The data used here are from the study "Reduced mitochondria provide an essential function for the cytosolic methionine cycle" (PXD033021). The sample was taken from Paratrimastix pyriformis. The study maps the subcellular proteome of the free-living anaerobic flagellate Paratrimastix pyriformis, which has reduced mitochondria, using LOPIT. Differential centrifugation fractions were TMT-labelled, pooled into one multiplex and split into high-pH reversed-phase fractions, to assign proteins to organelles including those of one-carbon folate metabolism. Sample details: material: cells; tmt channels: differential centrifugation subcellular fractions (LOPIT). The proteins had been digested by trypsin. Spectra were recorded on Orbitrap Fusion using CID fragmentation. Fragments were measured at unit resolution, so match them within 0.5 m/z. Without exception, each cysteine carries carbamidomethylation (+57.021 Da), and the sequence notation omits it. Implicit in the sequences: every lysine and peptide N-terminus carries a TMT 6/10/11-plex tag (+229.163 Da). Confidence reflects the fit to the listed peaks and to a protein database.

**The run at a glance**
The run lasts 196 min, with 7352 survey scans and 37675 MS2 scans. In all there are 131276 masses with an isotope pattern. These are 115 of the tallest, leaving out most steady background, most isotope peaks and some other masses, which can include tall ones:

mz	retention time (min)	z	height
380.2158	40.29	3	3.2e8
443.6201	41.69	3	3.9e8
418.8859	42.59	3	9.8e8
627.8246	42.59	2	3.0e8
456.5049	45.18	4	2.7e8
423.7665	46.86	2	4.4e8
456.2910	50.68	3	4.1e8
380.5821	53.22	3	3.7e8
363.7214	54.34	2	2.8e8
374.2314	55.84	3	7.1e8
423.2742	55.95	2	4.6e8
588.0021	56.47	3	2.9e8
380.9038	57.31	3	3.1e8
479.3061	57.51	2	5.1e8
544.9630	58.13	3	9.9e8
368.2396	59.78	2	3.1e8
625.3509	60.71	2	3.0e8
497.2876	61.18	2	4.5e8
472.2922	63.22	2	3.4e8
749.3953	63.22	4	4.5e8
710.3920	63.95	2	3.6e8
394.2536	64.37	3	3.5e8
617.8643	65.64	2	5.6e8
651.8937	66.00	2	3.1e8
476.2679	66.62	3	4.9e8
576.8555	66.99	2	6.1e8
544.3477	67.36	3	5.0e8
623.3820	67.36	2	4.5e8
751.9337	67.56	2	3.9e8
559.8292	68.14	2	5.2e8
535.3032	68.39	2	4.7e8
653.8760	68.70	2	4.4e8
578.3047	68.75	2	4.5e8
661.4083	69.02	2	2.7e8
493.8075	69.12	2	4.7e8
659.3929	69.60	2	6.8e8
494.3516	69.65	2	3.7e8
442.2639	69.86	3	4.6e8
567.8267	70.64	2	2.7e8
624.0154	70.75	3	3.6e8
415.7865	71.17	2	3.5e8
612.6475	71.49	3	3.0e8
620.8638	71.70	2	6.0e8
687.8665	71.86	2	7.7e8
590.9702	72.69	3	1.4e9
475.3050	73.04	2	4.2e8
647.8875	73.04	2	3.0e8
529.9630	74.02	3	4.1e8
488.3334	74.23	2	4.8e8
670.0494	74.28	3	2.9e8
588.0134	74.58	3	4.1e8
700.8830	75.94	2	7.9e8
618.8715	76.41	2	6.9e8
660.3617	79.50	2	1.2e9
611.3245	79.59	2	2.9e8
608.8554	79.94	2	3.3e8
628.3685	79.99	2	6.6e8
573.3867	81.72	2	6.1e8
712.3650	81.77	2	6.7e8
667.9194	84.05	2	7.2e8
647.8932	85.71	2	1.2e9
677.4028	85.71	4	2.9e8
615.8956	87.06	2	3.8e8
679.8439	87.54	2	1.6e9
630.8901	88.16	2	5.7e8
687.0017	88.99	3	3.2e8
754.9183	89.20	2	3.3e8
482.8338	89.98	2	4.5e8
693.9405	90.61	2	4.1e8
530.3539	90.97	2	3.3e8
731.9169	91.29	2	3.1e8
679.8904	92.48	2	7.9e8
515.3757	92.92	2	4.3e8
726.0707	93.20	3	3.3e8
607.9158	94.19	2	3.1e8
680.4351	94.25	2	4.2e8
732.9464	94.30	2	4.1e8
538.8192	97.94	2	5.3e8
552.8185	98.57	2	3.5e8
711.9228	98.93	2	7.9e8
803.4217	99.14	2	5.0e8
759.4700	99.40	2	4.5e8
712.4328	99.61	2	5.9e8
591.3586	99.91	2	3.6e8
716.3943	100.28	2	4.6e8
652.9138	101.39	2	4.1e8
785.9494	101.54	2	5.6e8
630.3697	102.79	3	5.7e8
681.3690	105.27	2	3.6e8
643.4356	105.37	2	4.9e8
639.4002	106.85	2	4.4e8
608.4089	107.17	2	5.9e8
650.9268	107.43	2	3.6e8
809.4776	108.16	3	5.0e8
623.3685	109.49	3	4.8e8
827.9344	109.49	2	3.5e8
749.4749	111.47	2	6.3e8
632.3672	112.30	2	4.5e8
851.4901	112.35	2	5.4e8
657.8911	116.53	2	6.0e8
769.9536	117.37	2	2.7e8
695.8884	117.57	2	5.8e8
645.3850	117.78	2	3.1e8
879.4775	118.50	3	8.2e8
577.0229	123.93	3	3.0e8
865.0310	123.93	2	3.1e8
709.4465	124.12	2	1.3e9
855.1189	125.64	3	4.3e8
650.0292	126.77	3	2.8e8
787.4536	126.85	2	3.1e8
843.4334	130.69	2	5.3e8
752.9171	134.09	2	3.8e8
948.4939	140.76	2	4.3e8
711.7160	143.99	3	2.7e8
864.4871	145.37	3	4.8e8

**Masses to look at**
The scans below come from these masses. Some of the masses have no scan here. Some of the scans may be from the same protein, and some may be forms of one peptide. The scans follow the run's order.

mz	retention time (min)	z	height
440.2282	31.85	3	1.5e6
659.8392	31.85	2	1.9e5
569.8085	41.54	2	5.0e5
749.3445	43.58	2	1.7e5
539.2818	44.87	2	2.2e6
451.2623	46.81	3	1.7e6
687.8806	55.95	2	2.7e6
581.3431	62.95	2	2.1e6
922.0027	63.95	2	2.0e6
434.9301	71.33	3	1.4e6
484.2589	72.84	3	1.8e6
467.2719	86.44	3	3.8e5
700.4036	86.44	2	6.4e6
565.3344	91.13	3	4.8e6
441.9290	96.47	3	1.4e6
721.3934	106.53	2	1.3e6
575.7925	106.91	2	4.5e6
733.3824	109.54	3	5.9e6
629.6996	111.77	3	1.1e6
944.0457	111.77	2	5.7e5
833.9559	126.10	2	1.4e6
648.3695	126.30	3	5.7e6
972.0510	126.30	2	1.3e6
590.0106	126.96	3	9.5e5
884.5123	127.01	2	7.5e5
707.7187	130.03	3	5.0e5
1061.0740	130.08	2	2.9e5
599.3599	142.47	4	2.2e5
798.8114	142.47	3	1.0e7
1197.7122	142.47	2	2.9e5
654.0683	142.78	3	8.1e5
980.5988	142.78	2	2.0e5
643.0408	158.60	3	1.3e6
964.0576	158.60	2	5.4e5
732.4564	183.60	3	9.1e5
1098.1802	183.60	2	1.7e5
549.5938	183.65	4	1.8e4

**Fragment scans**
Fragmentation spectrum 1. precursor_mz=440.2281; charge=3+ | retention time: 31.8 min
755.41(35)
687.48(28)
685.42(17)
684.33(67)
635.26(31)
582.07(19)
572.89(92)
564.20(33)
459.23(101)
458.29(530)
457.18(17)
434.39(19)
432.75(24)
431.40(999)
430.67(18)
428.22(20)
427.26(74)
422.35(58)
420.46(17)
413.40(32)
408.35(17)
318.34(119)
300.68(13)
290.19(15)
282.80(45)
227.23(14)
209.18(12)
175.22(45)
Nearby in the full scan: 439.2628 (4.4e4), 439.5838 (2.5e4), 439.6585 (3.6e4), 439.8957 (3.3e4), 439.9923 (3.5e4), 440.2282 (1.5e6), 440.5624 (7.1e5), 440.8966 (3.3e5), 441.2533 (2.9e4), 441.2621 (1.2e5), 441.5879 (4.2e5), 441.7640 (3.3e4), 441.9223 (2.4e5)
Sequence: LDPEAHHDR (0.99)
Protein: Cleavage stimulation factor subunit 3 (PAPYR_179, A0ABQ8UV28)
Identified fragments:
y1 +R	175.22
y3 +HD	427.26
y4 +H	564.20
y4++	282.80
y5 +A	635.26
y5++	318.34
y7++ +PE	431.40
b2 +LD	458.29
b4 +PE	684.33
b5 +A	755.41
b8++ +HHD	572.89
y7-H2O++	422.35
y3 13C	428.22
b2 13C	459.23
b4 13C	685.42

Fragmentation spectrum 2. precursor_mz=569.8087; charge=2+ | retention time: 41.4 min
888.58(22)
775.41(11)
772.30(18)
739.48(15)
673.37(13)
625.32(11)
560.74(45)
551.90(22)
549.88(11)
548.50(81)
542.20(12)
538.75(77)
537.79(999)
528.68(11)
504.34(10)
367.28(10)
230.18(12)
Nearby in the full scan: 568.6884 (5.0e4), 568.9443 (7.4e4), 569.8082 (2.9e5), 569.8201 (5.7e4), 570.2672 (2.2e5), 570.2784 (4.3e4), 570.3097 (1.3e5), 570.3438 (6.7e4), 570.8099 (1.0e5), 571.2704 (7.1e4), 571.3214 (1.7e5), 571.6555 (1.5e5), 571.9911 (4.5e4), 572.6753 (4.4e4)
Sequence: SATLASM[+15.9949]GR (0.60)
Protein: Hsp70-Hsp90 organizing protein 2 (PAPYR_10873, A0ABQ8U510), if the peptide is right
Identified fragments:
b5	673.37
precursor-H2O++	560.74

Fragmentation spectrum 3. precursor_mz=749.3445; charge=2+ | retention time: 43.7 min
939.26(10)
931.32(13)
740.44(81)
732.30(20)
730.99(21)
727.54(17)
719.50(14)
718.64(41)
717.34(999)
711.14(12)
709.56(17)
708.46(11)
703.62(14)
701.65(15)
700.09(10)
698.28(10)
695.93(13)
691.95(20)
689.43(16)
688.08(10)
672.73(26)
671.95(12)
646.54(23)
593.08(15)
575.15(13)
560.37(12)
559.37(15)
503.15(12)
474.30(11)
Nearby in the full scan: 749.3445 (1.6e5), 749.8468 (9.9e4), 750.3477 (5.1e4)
Sequence: CLM[+15.9949]CENAQAR (0.90)
Protein: NAD(+) synthase (glutamine-hydrolyzing) (PAPYR_5940, A0ABQ8UGK2)
Identified fragments:
precursor-H2O++	740.44

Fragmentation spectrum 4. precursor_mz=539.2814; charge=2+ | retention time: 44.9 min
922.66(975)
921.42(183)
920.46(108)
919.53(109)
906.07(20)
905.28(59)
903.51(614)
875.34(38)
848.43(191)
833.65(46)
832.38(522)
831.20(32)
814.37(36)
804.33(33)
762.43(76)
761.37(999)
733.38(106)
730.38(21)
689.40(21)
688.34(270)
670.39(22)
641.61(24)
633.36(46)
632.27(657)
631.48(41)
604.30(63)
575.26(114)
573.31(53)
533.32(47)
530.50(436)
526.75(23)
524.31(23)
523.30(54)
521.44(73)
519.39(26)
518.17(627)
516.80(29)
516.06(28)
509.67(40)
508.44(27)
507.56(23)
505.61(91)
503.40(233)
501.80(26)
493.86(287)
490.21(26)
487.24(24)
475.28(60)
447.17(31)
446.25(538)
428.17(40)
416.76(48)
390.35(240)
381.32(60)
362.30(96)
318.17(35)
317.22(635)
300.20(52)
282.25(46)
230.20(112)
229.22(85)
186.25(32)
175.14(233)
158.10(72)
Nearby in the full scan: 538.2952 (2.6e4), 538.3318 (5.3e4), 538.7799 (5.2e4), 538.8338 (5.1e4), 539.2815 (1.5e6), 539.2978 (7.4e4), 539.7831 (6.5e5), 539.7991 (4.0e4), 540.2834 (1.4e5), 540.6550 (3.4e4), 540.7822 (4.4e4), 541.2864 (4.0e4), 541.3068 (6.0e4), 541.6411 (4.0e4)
Sequence: CIEEAAR (0.99)
Protein: NAD(+) synthase (glutamine-hydrolyzing) (PAPYR_5940, A0ABQ8UGK2)
Identified fragments:
y1 +R	175.14
y3 +AA	317.22
y4 +E	446.25
y5 +E	575.26
y6 +I	688.34
b1 +C	390.35
b2 +I	503.40
b3 +E	632.27
b4 +E	761.37
b5 +A	832.38
b6 +A	903.51
y1-NH3	158.10
y2-NH3	229.22
y3-NH3	300.20
y4-H2O	428.17
y6-H2O	670.39
b5-H2O	814.37
a1	362.30
a2	475.28
a3	604.30
a4	733.38
precursor-H2O++	530.50
y4 13C	447.17
b3 13C	633.36
y6 13C	689.40
b4 13C	762.43

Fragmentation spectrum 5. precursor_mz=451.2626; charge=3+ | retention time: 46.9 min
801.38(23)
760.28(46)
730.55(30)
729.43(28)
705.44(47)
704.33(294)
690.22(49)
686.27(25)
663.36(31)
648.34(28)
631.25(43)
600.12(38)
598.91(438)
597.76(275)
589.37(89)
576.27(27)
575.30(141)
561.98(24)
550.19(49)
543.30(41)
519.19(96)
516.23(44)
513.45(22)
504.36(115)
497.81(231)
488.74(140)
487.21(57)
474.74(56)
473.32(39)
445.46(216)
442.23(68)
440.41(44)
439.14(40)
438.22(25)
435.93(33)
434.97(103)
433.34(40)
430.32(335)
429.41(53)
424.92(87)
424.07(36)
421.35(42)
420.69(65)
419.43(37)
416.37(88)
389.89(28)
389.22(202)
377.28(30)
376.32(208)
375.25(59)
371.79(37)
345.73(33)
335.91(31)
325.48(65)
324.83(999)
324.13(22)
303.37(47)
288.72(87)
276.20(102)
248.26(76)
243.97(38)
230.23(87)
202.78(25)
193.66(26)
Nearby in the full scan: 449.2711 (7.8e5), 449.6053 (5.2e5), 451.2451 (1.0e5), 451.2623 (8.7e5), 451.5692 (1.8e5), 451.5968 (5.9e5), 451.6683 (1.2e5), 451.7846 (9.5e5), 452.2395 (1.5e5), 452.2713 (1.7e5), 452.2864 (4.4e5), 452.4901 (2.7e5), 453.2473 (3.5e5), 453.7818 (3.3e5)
Sequence: RFDEAQK (0.99)
Protein: Hsp70-Hsp90 organizing protein 2 (PAPYR_10873, A0ABQ8U510)
Identified fragments:
y1 +K	376.32
y2 +Q	504.36
y3 +A	575.30
y4 +E	704.33
b3 +RFD	648.34
b3++	324.83
b4++ +E	389.22
b5++ +A	424.92
b6++ +Q	488.74
precursor-H2O+++	445.46
y1 13C	377.28
y3 13C	576.27
y4 13C	705.44

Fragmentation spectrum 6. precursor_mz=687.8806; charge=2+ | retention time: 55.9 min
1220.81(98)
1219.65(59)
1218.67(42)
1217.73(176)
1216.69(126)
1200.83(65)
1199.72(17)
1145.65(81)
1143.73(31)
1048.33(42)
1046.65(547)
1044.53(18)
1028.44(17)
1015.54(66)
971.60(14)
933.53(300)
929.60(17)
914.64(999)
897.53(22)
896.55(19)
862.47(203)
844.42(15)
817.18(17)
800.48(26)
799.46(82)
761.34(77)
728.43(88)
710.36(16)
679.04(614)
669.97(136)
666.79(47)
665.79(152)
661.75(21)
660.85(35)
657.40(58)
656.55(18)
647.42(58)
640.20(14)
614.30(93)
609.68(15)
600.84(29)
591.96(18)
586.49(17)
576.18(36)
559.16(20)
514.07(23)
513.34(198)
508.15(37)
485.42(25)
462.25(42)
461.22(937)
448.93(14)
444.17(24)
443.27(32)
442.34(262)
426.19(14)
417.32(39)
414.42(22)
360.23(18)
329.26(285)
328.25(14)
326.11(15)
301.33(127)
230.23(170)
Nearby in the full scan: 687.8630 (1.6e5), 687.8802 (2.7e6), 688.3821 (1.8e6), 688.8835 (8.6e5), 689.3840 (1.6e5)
Sequence: VLATNADTQGR (0.99)
Protein: folate gamma-glutamyl hydrolase (PAPYR_10530, A0ABQ8UBF3)
Identified fragments:
y3 +QGR	360.23
y4 +T	461.22
y5 +D	576.18
y6 +A	647.42
y7 +N	761.34
y8 +T	862.47
y9 +A	933.53
y10 +L	1046.65
b1 +V	329.26
b2 +L	442.34
b3 +A	513.34
b4 +T	614.30
b5 +N	728.43
b6 +A	799.46
b7 +D	914.64
b8 +T	1015.54
b9 +Q	1143.73
b10 +G	1200.83
y8-H2O	844.42
b7-H2O	896.55
b7-NH3	897.53
a1	301.33
a2	414.42
a3	485.42
precursor-H2O++	679.04
y4 13C	462.25
b6 13C	800.48

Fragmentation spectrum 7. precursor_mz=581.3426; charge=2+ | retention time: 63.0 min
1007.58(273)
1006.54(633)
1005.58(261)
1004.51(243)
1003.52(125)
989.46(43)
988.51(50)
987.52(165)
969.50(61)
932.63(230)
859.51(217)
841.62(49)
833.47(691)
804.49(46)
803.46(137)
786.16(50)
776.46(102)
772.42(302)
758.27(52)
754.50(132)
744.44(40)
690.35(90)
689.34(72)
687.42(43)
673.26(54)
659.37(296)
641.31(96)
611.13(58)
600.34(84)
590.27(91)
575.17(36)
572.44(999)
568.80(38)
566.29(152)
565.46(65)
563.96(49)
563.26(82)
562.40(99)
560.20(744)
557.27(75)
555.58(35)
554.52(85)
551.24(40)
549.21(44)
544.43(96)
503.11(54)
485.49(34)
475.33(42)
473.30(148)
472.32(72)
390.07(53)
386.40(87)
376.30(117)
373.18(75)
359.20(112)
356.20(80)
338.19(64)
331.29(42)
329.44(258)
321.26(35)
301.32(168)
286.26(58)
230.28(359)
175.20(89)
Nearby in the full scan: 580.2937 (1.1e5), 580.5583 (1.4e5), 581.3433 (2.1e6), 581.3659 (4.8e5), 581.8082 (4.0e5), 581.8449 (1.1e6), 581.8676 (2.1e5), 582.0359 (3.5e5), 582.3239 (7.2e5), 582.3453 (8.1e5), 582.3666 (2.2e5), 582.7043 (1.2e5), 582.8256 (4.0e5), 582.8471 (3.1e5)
Sequence: VGSVSLSQR (0.99)
Protein: NAD(+) synthase (glutamine-hydrolyzing) (PAPYR_5940, A0ABQ8UGK2)
Identified fragments:
y1 +R	175.20
y3 +SQ	390.07
y5 +SL	590.27
y6 +V	689.34
y7 +S	776.46
y8 +G	833.47
b2 +VG	386.40
b3 +S	473.30
b5 +VS	659.37
b6 +L	772.42
b7 +S	859.51
b8 +Q	987.52
y3-NH3	373.18
b5-H2O	641.31
b6-H2O	754.50
b7-H2O	841.62
b8-H2O	969.50
a1	301.32
a6	744.44
precursor-H2O++	572.44
b8 13C	988.51

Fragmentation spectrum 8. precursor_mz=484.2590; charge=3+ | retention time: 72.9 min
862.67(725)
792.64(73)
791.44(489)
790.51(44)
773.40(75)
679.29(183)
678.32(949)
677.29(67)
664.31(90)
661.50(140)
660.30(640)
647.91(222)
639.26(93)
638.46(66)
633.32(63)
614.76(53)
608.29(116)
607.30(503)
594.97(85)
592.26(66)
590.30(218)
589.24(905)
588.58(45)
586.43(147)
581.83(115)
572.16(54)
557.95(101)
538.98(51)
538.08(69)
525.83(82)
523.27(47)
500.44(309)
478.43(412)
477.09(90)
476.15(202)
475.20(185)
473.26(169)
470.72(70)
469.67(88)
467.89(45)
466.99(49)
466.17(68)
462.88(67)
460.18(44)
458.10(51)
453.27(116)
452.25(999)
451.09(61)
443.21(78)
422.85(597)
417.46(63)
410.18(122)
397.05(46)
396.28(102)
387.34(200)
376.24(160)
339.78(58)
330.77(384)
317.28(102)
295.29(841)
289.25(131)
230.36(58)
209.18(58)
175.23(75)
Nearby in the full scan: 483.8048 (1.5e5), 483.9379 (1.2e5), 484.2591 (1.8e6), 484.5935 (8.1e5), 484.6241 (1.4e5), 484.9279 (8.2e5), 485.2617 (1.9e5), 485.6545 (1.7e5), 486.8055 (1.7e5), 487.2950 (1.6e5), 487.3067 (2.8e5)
Sequence: FTEALAHYNR (0.99)
Protein: Hsp70-Hsp90 organizing protein 2 (PAPYR_10873, A0ABQ8U510)
Identified fragments:
y1 +R	175.23
y2 +N	289.25
y3 +Y	452.25
y4 +H	589.24
y4++	295.29
y5 +A	660.30
y5++	330.77
y7++ +AL	422.85
b3 +FTE	607.30
b4 +A	678.32
b5 +L	791.44
b5++	396.28
b7++ +AH	500.44
b8++ +Y	581.83
b9++ +N	639.26
b2-H2O	460.18
y6++ or b5-H2O++	387.34
y3 13C	453.27
y4 13C	590.30
b3 13C	608.29
b4 13C	679.29

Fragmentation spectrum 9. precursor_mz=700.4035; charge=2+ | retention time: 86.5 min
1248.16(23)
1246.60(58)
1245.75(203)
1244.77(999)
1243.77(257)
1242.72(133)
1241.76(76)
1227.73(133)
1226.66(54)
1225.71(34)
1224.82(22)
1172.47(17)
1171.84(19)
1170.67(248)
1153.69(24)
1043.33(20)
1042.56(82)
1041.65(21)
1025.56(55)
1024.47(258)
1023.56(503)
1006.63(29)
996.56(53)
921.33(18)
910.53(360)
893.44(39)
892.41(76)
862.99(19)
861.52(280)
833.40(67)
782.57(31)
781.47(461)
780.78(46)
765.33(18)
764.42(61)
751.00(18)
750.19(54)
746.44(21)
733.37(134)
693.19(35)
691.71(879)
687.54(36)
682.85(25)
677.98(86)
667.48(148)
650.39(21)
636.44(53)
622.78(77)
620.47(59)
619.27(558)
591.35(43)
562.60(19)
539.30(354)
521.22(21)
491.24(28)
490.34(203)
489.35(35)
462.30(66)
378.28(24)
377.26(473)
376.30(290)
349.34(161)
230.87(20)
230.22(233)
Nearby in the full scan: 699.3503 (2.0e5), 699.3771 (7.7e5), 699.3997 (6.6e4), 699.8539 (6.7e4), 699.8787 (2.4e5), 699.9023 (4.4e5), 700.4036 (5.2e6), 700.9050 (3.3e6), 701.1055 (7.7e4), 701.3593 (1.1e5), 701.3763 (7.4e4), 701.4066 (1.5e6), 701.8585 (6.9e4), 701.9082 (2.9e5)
Sequence: FLENQYK (0.99)
Protein: NAD(+) synthase (glutamine-hydrolyzing) (PAPYR_5940, A0ABQ8UGK2)
Identified fragments:
y1 +K	376.30
y2 +Y	539.30
y3 +Q	667.48
y4 +N	781.47
y5 +E	910.53
y6 +L	1023.56
b1 +F	377.26
b2 +L	490.34
b3 +E	619.27
b4 +N	733.37
b5 +Q	861.52
y3-NH3	650.39
y4-NH3	764.42
y5-H2O	892.41
a1	349.34
a2	462.30
a3	591.35
a6	996.56
precursor-H2O++	691.71
b1 13C	378.28
b2 13C	491.24
b3 13C	620.47
y4-NH3 13C	765.33
y4 13C	782.57

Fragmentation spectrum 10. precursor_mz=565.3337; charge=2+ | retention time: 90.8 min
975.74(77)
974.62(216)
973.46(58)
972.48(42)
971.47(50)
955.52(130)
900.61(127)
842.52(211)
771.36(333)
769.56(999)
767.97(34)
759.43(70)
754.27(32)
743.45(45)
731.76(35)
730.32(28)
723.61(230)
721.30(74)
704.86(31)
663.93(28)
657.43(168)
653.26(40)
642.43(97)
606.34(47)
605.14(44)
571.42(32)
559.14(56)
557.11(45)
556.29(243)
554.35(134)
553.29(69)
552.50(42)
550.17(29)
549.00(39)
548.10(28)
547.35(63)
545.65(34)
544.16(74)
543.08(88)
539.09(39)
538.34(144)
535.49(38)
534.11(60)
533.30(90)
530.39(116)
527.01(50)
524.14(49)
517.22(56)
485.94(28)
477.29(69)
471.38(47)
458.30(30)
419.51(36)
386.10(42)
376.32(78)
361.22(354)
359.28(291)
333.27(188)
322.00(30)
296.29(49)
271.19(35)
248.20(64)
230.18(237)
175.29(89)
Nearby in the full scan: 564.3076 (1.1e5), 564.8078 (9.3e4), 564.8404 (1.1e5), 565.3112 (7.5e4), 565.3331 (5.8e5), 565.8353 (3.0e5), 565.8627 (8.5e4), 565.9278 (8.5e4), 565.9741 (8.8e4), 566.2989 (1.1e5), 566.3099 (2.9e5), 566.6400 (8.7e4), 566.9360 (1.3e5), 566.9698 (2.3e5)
Sequence: MPLAEAIR (0.85)
Protein: Cleavage stimulation factor subunit 3 (PAPYR_179, A0ABQ8UV28)
Identified fragments:
y1 +R	175.29
y3 +AI	359.28
y7	769.56
b1 +M	361.22
b2 +P	458.30
b3 +L	571.42
b4 +A	642.43
b5 +E	771.36
b6 +A	842.52
b7 +I	955.52
y4-NH3	471.38
b3-H2O	553.29
b3-NH3	554.35
a1	333.27
a5	743.45
precursor-H2O++	556.29

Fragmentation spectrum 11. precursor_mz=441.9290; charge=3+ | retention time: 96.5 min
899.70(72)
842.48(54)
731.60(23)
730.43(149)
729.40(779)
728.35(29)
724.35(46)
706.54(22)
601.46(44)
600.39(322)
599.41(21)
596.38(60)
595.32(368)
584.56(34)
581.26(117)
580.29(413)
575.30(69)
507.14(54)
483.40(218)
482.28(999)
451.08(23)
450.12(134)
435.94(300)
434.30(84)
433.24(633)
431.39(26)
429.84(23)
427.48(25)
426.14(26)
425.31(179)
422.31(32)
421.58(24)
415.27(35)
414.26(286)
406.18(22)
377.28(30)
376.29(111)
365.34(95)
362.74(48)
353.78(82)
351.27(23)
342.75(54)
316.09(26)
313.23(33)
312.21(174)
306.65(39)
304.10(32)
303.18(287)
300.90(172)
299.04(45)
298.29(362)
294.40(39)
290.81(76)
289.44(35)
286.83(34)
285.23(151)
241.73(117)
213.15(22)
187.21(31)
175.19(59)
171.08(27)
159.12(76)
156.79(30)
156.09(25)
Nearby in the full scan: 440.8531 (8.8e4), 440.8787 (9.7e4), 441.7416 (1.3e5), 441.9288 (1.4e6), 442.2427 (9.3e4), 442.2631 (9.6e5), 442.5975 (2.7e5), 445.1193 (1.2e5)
Sequence: AIWELGLHR (0.99)
Protein: Cleavage stimulation factor subunit 3 (PAPYR_179, A0ABQ8UV28)
Identified fragments:
y1 +R	175.19
y2 +H	312.21
y3 +L	425.31
y3++	213.15
y4 +G	482.28
y4++	241.73
y5 +L	595.32
y5++	298.29
y6 +E	724.35
y6++	362.74
b2 +AI	414.26
b3 +W	600.39
b3++	300.90
b4 +E	729.40
b4++	365.34
b5 +L	842.48
b6++ +G	450.12
b8++ +LH	575.30
y6-H2O++	353.78
precursor-H2O+++	435.94
W immonium	159.12
b2 13C	415.27
y3 13C	426.14
y4 13C	483.40
y5 13C	596.38
b3 13C	601.46
b4 13C	730.43

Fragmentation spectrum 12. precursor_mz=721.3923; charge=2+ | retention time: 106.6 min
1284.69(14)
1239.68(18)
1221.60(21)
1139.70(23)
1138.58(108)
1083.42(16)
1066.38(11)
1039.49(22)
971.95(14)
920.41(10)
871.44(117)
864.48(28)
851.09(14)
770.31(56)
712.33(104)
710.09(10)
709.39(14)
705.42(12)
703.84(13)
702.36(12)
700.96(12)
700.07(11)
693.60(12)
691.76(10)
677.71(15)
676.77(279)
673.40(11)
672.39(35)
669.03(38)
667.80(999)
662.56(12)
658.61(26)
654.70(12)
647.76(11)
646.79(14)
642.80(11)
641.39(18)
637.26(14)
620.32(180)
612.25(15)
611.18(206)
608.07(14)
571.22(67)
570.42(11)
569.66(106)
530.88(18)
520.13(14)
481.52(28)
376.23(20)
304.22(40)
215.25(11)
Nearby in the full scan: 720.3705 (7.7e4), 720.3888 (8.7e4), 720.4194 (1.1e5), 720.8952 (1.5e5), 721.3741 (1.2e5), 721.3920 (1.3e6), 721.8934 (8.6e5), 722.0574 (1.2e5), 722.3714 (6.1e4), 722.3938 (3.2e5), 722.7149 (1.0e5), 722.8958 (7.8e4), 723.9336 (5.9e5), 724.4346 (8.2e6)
Sequence: DGPAAETPAVTLA (0.99)
Protein: Solute carrier family 40 member (PAPYR_682, A0ABQ8V0S2)
Identified fragments:
y3 +TLA	304.22
y6 +PAV	571.22
y7 +T	672.39
b6	770.31
b7 +T	871.44
b9 +PA	1039.49
b10 +V	1138.58
b11 +T	1239.68
b11-H2O	1221.60
precursor-H2O++	712.33
y7 13C	673.40
b10 13C	1139.70

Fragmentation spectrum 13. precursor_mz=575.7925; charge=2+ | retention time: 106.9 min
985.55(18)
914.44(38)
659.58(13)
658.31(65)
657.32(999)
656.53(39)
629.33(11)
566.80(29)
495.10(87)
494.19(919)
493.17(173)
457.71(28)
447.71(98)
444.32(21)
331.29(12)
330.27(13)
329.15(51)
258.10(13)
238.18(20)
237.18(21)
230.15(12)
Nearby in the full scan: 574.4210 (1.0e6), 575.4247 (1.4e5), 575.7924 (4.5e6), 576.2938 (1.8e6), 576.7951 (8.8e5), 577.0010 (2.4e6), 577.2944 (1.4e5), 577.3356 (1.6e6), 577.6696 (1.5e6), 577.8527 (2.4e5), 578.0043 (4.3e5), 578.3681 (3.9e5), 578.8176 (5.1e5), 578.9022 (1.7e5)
Sequence: QEGIPCAF (0.80)
Protein: Hsp70-Hsp90 organizing protein 2 (PAPYR_10873, A0ABQ8U510), if the peptide is right
Identified fragments:
y2 +AF	237.18
y4 +PC	494.19
b4	657.32
b6 +PC	914.44
b7 +A	985.55
precursor-H2O++	566.80
y4 13C	495.10
b4 13C	658.31

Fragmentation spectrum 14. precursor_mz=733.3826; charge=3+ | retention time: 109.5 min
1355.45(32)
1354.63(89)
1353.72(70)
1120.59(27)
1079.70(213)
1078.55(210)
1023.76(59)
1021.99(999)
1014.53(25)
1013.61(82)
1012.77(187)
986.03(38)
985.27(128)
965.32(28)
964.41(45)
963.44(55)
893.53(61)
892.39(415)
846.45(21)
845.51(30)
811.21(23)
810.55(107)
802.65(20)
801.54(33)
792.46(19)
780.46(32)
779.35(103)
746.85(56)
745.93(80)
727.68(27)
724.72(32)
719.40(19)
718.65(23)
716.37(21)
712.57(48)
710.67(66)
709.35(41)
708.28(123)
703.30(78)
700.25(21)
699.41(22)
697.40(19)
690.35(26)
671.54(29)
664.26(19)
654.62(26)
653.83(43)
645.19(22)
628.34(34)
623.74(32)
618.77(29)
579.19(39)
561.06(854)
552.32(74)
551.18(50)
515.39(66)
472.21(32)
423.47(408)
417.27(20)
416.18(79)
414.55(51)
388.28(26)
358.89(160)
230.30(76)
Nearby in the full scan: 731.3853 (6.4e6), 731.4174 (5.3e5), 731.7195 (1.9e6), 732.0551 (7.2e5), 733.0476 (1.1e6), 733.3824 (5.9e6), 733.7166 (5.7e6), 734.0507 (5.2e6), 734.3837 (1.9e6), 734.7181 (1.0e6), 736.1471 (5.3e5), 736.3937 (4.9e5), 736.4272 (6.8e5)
Sequence: WYEALADCDEALKR (0.99)
Protein: Hsp70-Hsp90 organizing protein 2 (PAPYR_10873, A0ABQ8U510)
Identified fragments:
y4	716.37
y4++	358.89
y5 +E	845.51
y5++	423.47
y7 +CD	1120.59
y7++	561.06
y9++ +AD	653.83
y11++ +AL	745.93
y12++ +E	810.55
b1 +W	416.18
b2 +Y	579.19
b3 +E	708.28
b4 +A	779.35
b5 +L	892.39
b6 +A	963.44
b7 +D	1078.55
b13++	1012.77
y2-NH3	515.39
y3-NH3	628.34
y4-NH3	699.41
b3-H2O	690.35
a1	388.28
a2	551.18
b1 13C	417.27
b3 13C	709.35
b4 13C	780.46
y5 13C	846.45
b5 13C	893.53

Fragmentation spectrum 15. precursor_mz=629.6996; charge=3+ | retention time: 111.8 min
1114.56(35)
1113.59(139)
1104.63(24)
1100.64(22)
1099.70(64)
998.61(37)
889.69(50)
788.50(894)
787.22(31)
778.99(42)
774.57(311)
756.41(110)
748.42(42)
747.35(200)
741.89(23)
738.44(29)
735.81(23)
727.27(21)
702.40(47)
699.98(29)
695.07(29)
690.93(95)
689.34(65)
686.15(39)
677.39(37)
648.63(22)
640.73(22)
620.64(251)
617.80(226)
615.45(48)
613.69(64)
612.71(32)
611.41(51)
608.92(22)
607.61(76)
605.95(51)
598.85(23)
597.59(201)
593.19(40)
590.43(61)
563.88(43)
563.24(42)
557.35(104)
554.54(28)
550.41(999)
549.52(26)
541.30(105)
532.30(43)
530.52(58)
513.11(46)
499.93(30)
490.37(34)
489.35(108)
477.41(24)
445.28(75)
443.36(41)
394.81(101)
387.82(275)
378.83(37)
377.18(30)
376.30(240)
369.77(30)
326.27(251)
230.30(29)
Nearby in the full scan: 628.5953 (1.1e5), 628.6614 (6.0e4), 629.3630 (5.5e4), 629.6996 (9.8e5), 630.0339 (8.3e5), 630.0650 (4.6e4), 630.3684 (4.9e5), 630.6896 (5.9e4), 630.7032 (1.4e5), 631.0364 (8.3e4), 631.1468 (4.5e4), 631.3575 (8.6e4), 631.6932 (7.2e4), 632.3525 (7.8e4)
Sequence: SSVEGVPLDPSTLK (0.99)
Protein: Glucodextranase-like C-terminal domain-containing protein (PAPYR_3506, A0ABQ8USX3)
Identified fragments:
y1 +K	376.30
y2 +L	489.35
y3 +T	590.43
y4 +S	677.39
y5 +P	774.57
y5++	387.82
y6 +D	889.69
y6++	445.28
y8 +PL	1099.70
y8++	550.41
b5	689.34
b6 +V	788.50
b6++	394.81
b7++ +P	443.36
b8 +L	998.61
b8++	499.93
b9 +D	1113.59
b9++	557.35
b10++ +P	605.95
b12++ +ST	699.98
y8-H2O++	541.30
b12-H2O++	690.93
b13-H2O++	747.35
b13++ or y5-H2O	756.41
y1 13C	377.18
y2 13C	490.37
y8 13C	1100.64
b9 13C	1114.56

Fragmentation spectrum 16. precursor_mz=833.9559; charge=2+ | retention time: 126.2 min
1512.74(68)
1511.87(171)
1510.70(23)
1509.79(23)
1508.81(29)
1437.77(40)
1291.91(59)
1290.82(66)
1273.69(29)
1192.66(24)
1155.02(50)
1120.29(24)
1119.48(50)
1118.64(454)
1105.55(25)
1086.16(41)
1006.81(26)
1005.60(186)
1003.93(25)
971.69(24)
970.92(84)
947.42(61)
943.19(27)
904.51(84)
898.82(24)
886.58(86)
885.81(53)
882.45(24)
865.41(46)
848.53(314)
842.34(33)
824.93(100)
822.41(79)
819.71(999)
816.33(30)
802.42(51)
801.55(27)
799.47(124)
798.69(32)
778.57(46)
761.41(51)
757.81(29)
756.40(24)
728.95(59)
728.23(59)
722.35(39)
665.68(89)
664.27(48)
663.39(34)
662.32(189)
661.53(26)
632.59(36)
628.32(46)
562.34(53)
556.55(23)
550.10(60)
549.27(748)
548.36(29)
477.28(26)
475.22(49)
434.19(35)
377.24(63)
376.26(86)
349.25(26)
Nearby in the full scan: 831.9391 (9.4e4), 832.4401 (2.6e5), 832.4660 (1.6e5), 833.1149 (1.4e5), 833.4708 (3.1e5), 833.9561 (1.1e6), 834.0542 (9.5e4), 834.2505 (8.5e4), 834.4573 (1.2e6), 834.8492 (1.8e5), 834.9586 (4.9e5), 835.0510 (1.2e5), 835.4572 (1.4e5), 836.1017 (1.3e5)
Sequence: FGDLWPCSVK (0.99)
Protein: Cleavage stimulation factor subunit 3 (PAPYR_179, A0ABQ8UV28)
Identified fragments:
y1 +K	376.26
y2 +V	475.22
y3 +S	562.34
y4 +C	722.35
y5 +P	819.71
y6 +W	1005.60
y7 +L	1118.64
y9 +GD	1290.82
b2 +FG	434.19
b3 +D	549.27
b4 +L	662.32
b5 +W	848.53
b7 +PC	1105.55
b8 +S	1192.66
y5-H2O	801.55
y5-NH3	802.42
a1	349.25
precursor-H2O++	824.93
b3 13C	550.10
b4 13C	663.39
y7 13C	1119.48
y9 13C	1291.91

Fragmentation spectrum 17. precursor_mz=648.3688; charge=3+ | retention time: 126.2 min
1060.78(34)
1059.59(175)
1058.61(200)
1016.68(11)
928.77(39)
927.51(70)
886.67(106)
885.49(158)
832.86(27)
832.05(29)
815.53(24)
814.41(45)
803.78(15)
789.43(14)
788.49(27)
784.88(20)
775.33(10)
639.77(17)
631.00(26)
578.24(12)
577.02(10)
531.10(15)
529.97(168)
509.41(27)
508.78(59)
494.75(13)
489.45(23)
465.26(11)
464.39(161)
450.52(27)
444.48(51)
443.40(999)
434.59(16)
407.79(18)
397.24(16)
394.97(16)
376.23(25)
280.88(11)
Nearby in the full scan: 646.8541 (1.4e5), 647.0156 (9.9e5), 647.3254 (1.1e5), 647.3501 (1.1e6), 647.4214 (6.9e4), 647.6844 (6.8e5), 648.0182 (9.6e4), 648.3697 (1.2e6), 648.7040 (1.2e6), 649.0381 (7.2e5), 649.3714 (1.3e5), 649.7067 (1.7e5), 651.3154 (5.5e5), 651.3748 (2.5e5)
Sequence: VEIQDIMPPSDIK (0.99)
Protein: Band 7 domain-containing protein (PAPYR_3000, A0ABQ8UQP2)
Identified fragments:
y1 +K	376.23
y2 +I	489.45
y5 +PSD	788.49
y6 +P	885.49
y6++	443.40
y7++ +M	508.78
b5	814.41
b6 +I	927.51
b6++	464.39
b7 +M	1058.61
b7++	529.97
y5 13C	789.43
b5 13C	815.53
y6 13C	886.67

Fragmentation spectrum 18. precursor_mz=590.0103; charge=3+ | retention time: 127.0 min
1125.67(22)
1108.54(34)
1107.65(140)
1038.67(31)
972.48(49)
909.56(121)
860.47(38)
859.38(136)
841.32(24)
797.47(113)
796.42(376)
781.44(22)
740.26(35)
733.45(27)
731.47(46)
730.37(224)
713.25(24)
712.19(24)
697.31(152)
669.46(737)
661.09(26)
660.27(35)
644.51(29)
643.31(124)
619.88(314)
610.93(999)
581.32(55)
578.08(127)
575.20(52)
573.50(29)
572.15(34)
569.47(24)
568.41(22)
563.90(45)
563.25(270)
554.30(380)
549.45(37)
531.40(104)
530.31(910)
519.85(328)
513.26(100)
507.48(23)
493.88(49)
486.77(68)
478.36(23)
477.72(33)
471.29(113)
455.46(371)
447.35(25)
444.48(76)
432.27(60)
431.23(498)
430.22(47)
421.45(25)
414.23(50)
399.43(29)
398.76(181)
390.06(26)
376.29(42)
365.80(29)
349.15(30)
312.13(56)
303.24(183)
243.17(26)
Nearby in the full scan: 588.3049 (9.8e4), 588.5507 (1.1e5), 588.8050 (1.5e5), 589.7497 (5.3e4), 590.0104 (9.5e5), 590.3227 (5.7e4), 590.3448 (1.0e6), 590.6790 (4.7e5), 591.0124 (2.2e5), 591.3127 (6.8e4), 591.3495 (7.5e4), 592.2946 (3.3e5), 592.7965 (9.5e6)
Sequence: LQPEVIESLVQQR (0.99)
Protein: Vps51 (PAPYR_5388, A0ABQ8UI03)
Identified fragments:
y2 +QR	303.24
y3 +Q	431.23
y4 +V	530.31
y5 +L	643.31
y6 +S	730.37
y6++	365.80
y7 +E	859.38
y7++	430.22
y8 +I	972.48
y8++	486.77
b2 +LQ	471.29
b3 +P	568.41
b4 +E	697.31
b5 +V	796.42
b5++	398.76
b6 +I	909.56
b6++	455.46
b7 +E	1038.67
b7++	519.85
b8 +S	1125.67
b8++	563.25
b9++ +L	619.88
b10++ +V	669.46
b11++ +Q	733.45
y4-NH3	513.26
b8-H2O	1107.65
b8-H2O++	554.30
b9-H2O++	610.93
y3 13C	432.27
y4 13C	531.40
y5 13C	644.51
y6 13C	731.47
y7 13C	860.47

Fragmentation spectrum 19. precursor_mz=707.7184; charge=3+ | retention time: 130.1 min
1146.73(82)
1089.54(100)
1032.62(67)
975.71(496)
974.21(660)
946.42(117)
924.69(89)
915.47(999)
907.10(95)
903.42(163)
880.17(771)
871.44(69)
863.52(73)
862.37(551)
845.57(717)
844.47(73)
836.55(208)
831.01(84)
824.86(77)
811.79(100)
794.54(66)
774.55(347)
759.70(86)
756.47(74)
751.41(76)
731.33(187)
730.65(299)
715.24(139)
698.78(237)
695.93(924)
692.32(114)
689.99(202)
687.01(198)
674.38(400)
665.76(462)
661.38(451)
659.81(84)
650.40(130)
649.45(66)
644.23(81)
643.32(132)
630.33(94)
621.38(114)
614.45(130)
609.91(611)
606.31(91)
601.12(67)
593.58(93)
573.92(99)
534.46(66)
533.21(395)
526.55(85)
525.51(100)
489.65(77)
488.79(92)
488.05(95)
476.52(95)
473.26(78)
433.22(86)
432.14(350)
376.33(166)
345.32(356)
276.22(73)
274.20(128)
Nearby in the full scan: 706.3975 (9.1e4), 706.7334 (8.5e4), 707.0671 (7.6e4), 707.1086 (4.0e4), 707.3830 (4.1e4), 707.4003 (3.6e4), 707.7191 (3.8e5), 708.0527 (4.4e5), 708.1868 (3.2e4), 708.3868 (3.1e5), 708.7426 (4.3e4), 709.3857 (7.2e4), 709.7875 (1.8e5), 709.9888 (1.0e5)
Sequence: TVGDLFLNEELQTSAVR (0.99)
Protein: NAD(+) synthase (glutamine-hydrolyzing) (PAPYR_5940, A0ABQ8UGK2)
Identified fragments:
y2 +VR	274.20
y3 +A	345.32
y4 +S	432.14
y5 +T	533.21
y6 +Q	661.38
y7 +L	774.55
y8 +E	903.42
y9 +E	1032.62
y10++ +N	573.92
y11++ +L	630.33
b5	715.24
b6 +F	862.37
b7 +L	975.71
b8 +N	1089.54
b9++ +E	609.91
b10++ +E	674.38
b11++ +L	731.33
b13++ +QT	845.57
b15++ +SA	924.69
b16++ +V	974.21
y6-H2O	643.32
y7-H2O	756.47
y11-H2O++	621.38
y13-H2O++	751.41
b6-H2O	844.47
b13-H2O++	836.55
b14-H2O++	880.17
b15-H2O++	915.47
y4 13C	433.22
b6 13C	863.52

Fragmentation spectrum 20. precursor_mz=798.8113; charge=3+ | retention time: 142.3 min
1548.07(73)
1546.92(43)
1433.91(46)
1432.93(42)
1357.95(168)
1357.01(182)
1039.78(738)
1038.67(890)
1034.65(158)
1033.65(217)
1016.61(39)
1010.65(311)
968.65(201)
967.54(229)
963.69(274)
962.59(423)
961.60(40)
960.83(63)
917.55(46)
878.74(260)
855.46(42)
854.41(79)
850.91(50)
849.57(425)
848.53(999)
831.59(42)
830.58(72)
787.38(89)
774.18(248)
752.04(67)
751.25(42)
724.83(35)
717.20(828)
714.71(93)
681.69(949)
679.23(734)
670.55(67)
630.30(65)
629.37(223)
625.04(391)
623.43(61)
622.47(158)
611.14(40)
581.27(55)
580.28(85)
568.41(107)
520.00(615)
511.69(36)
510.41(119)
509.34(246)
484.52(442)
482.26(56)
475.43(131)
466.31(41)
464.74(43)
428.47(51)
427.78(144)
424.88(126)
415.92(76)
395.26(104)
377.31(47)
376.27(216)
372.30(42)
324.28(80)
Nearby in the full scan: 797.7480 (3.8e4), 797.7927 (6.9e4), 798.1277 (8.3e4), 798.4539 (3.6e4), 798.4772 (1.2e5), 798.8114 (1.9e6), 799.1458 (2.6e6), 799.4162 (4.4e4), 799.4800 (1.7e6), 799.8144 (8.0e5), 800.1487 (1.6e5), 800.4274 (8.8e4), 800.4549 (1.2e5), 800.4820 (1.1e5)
Sequence: IATNPQLAPLLANPEFVK (0.99)
Protein: Hsp70-Hsp90 organizing protein 2 (PAPYR_10873, A0ABQ8U510)
Identified fragments:
y1 +K	376.27
y2 +V	475.43
y3 +F	622.47
y5 +PE	848.53
y5++	424.88
y6 +N	962.59
y7 +A	1033.65
y10 +PLL	1357.01
y10++	679.23
y11++ +A	714.71
b4	629.37
b6 +PQ	854.41
b6++	427.78
b7 +L	967.54
b7++	484.52
b8 +A	1038.67
b8++	520.00
b9++ +P	568.41
b10++ +L	625.04
b11++ +L	681.69
b12 +A	1432.93
b12++	717.20
b13 +N	1546.92
b13++	774.18
b16++ +PEF	960.83
y5-H2O	830.58
y7-NH3	1016.61
y1 13C	377.31
y3 13C	623.43
b4 13C	630.30
y5 13C	849.57
b6 13C	855.46
y6 13C	963.69
y7 13C	1034.65
b8 13C	1039.78
y10 13C	1357.95
b12 13C	1433.91

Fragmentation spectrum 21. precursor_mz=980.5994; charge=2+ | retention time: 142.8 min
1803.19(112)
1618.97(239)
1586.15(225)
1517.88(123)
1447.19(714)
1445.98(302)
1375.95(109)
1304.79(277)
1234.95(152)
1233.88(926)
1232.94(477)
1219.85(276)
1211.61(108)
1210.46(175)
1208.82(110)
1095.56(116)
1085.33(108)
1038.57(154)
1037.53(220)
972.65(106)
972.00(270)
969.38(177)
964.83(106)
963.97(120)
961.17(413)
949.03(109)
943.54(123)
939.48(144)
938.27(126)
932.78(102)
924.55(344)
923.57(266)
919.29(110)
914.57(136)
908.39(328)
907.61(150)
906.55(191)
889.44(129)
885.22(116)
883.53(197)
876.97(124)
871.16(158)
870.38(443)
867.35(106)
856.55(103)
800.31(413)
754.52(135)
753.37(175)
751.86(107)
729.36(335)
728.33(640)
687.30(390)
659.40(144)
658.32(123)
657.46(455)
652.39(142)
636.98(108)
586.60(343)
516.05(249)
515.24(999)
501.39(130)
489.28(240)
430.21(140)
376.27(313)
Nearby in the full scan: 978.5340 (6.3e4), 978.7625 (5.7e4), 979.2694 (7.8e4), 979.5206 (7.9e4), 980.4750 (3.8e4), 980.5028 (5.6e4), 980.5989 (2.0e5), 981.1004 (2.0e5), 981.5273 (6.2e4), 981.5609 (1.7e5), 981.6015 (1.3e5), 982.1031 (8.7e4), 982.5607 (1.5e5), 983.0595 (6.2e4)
Sequence: IGDAAAPLVGLTYIK (0.99)
Protein: Hsp70-Hsp90 organizing protein 2 (PAPYR_10873, A0ABQ8U510)
Identified fragments:
y1 +K	376.27
y2 +I	489.28
y3 +Y	652.39
y4 +T	753.37
y6 +GL	923.57
y9 +PLV	1232.94
y12 +AAA	1445.98
b3 +IGD	515.24
b4 +A	586.60
b5 +A	657.46
b6 +A	728.33
b9 +PLV	1037.53
y6-NH3	906.55
b3 13C	516.05
b5 13C	658.32
b6 13C	729.36
b9 13C	1038.57

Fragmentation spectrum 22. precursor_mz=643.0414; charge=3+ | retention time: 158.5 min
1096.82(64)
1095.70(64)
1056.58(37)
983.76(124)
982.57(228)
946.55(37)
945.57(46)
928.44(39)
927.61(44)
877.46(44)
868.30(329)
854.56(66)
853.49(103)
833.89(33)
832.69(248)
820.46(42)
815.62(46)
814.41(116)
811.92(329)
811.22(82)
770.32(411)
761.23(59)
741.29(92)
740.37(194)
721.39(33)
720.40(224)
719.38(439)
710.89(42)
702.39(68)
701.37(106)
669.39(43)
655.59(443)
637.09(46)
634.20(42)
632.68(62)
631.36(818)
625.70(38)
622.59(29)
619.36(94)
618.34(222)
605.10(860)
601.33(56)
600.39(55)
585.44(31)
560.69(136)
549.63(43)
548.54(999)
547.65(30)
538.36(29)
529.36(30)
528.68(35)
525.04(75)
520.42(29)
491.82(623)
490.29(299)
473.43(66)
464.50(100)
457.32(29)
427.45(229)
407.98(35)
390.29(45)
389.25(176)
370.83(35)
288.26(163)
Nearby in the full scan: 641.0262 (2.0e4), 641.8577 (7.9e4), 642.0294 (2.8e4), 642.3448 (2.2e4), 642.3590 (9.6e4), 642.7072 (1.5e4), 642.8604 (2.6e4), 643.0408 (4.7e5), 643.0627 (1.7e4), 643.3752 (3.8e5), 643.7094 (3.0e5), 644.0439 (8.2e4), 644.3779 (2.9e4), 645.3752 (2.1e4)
Sequence: NLPDAIELLTQTTLR (0.99)
Protein: Band 7 domain-containing protein (PAPYR_3000, A0ABQ8UQP2)
Identified fragments:
y2 +LR	288.26
y3 +T	389.25
y4 +T	490.29
y5 +Q	618.34
y6 +T	719.38
y8 +LL	945.57
y8++	473.43
b2 +NL	457.32
b4 +PD	669.39
b5 +A	740.37
b6 +I	853.49
b6++	427.45
b7 +E	982.57
b7++	491.82
b8 +L	1095.70
b8++	548.54
b9++ +L	605.10
b10++ +T	655.59
b12++ +QT	770.32
b13++ +T	820.46
y5-H2O	600.39
y5-NH3	601.33
y6-H2O	701.37
y8-H2O++	464.50
y9-H2O	1056.58
b14-H2O++	868.30
y3 13C	390.29
y5 13C	619.36
y6 13C	720.40
b5 13C	741.29
b6 13C	854.56
b7 13C	983.76

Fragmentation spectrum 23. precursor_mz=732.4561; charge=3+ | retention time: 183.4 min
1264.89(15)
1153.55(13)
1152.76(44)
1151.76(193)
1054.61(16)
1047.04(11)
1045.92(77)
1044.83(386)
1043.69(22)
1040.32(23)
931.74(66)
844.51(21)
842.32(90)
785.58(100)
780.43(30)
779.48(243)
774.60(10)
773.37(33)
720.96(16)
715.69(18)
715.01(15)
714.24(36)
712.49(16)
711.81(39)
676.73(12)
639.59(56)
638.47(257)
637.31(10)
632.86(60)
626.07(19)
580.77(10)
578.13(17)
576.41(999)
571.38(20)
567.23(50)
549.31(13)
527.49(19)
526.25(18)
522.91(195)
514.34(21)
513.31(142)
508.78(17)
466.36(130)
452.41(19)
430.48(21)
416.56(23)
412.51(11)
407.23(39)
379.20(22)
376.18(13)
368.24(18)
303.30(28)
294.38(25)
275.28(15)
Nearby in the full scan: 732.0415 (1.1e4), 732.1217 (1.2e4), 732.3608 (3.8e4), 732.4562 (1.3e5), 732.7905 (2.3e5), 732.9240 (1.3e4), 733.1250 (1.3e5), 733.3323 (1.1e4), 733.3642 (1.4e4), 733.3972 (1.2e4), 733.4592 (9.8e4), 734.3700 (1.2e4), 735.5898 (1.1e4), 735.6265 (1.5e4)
Sequence: VIPVPPVIPPLAFLPSPGR (0.99)
Protein: NAD(+) synthase (glutamine-hydrolyzing) (PAPYR_5940, A0ABQ8UGK2)
Identified fragments:
y5	513.31
y7 +FL	773.37
y8 +A	844.51
y11 +PPL	1151.76
y11++	576.41
y12++ +I	632.86
y15++ +PPV	779.48
b4	638.47
b7 +PPV	931.74
b7++	466.36
b8 +I	1044.83
b8++	522.91
b9++ +P	571.38
b13++	785.58
b14++ +L	842.32
y5 13C	514.34
b4 13C	639.59
b8 13C	1045.92
y11 13C	1152.76

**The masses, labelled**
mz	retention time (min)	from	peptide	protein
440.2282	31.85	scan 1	LDPEAHHDR	Cleavage stimulation factor subunit 3 (A0ABQ8UV28)
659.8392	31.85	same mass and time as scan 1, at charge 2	LDPEAHHDR	Cleavage stimulation factor subunit 3 (A0ABQ8UV28)
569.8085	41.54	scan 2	SATLASM[+15.9949]GR (uncertain)	Hsp70-Hsp90 organizing protein 2 (A0ABQ8U510), if the peptide is right
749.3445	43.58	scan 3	CLM[+15.9949]CENAQAR	NAD(+) synthase (glutamine-hydrolyzing) (A0ABQ8UGK2)
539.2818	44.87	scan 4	CIEEAAR	NAD(+) synthase (glutamine-hydrolyzing) (A0ABQ8UGK2)
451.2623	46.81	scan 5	RFDEAQK	Hsp70-Hsp90 organizing protein 2 (A0ABQ8U510)
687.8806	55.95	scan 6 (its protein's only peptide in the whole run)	VLATNADTQGR	folate gamma-glutamyl hydrolase (A0ABQ8UBF3) (rests on one peptide)
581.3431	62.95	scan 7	VGSVSLSQR	NAD(+) synthase (glutamine-hydrolyzing) (A0ABQ8UGK2)
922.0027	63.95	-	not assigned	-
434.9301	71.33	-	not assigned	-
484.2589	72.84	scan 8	FTEALAHYNR	Hsp70-Hsp90 organizing protein 2 (A0ABQ8U510)
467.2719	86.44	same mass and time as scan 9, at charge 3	FLENQYK	NAD(+) synthase (glutamine-hydrolyzing) (A0ABQ8UGK2)
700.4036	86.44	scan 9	FLENQYK	NAD(+) synthase (glutamine-hydrolyzing) (A0ABQ8UGK2)
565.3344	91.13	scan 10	MPLAEAIR	Cleavage stimulation factor subunit 3 (A0ABQ8UV28)
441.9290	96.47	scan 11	AIWELGLHR	Cleavage stimulation factor subunit 3 (A0ABQ8UV28)
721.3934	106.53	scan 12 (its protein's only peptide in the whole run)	DGPAAETPAVTLA	Solute carrier family 40 member (A0ABQ8V0S2) (rests on one peptide)
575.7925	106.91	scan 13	QEGIPCAF (uncertain)	Hsp70-Hsp90 organizing protein 2 (A0ABQ8U510), if the peptide is right
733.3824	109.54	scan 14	WYEALADCDEALKR	Hsp70-Hsp90 organizing protein 2 (A0ABQ8U510)
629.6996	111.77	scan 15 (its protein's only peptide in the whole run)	SSVEGVPLDPSTLK	Glucodextranase-like C-terminal domain-containing protein (A0ABQ8USX3) (rests on one peptide)
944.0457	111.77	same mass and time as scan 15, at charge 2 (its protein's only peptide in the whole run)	SSVEGVPLDPSTLK	Glucodextranase-like C-terminal domain-containing protein (A0ABQ8USX3) (rests on one peptide)
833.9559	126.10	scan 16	FGDLWPCSVK	Cleavage stimulation factor subunit 3 (A0ABQ8UV28)
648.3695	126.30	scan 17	VEIQDIMPPSDIK	Band 7 domain-containing protein (A0ABQ8UQP2)
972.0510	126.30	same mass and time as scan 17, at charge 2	VEIQDIMPPSDIK	Band 7 domain-containing protein (A0ABQ8UQP2)
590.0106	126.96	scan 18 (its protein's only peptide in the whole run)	LQPEVIESLVQQR	Vps51 (A0ABQ8UI03) (rests on one peptide)
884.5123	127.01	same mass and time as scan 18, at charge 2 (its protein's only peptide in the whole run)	LQPEVIESLVQQR	Vps51 (A0ABQ8UI03) (rests on one peptide)
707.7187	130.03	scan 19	TVGDLFLNEELQTSAVR	NAD(+) synthase (glutamine-hydrolyzing) (A0ABQ8UGK2)
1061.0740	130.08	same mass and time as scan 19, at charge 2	TVGDLFLNEELQTSAVR	NAD(+) synthase (glutamine-hydrolyzing) (A0ABQ8UGK2)
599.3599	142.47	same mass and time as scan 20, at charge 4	IATNPQLAPLLANPEFVK	Hsp70-Hsp90 organizing protein 2 (A0ABQ8U510)
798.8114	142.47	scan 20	IATNPQLAPLLANPEFVK	Hsp70-Hsp90 organizing protein 2 (A0ABQ8U510)
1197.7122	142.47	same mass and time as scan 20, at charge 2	IATNPQLAPLLANPEFVK	Hsp70-Hsp90 organizing protein 2 (A0ABQ8U510)
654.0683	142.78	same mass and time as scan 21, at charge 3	IGDAAAPLVGLTYIK	Hsp70-Hsp90 organizing protein 2 (A0ABQ8U510)
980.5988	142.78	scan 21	IGDAAAPLVGLTYIK	Hsp70-Hsp90 organizing protein 2 (A0ABQ8U510)
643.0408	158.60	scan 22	NLPDAIELLTQTTLR	Band 7 domain-containing protein (A0ABQ8UQP2)
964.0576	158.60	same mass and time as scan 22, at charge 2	NLPDAIELLTQTTLR	Band 7 domain-containing protein (A0ABQ8UQP2)
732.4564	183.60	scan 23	VIPVPPVIPPLAFLPSPGR	NAD(+) synthase (glutamine-hydrolyzing) (A0ABQ8UGK2)
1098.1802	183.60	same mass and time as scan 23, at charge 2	VIPVPPVIPPLAFLPSPGR	NAD(+) synthase (glutamine-hydrolyzing) (A0ABQ8UGK2)
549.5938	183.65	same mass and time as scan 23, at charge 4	VIPVPPVIPPLAFLPSPGR	NAD(+) synthase (glutamine-hydrolyzing) (A0ABQ8UGK2)

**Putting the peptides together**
- Scans 1, 10, 11 and 16: 4 peptides of Cleavage stimulation factor subunit 3 (PAPYR_179, A0ABQ8UV28). These scans cover residues 209-216, 251-259, 579-587 and 750-759 of its 981 residues.
- Scans 3, 4, 7, 9, 19 and 23: 6 peptides of NAD(+) synthase (glutamine-hydrolyzing) (PAPYR_5940, A0ABQ8UGK2). These scans cover residues 65-71, 88-104, 318-336, 485-494, 718-724 and 734-742 of its 805 residues.
- Scans 5, 8, 14, 20 and 21: 5 peptides of Hsp70-Hsp90 organizing protein 2 (PAPYR_10873, A0ABQ8U510). These scans cover residues 87-93, 136-150, 315-332, 461-470 and 642-655 of its 780 residues. Scans 2 and 13 may belong here too.
- Scans 17 and 22: 2 peptides of Band 7 domain-containing protein (PAPYR_3000, A0ABQ8UQP2). These scans cover residues 155-169 and 209-221 of its 353 residues.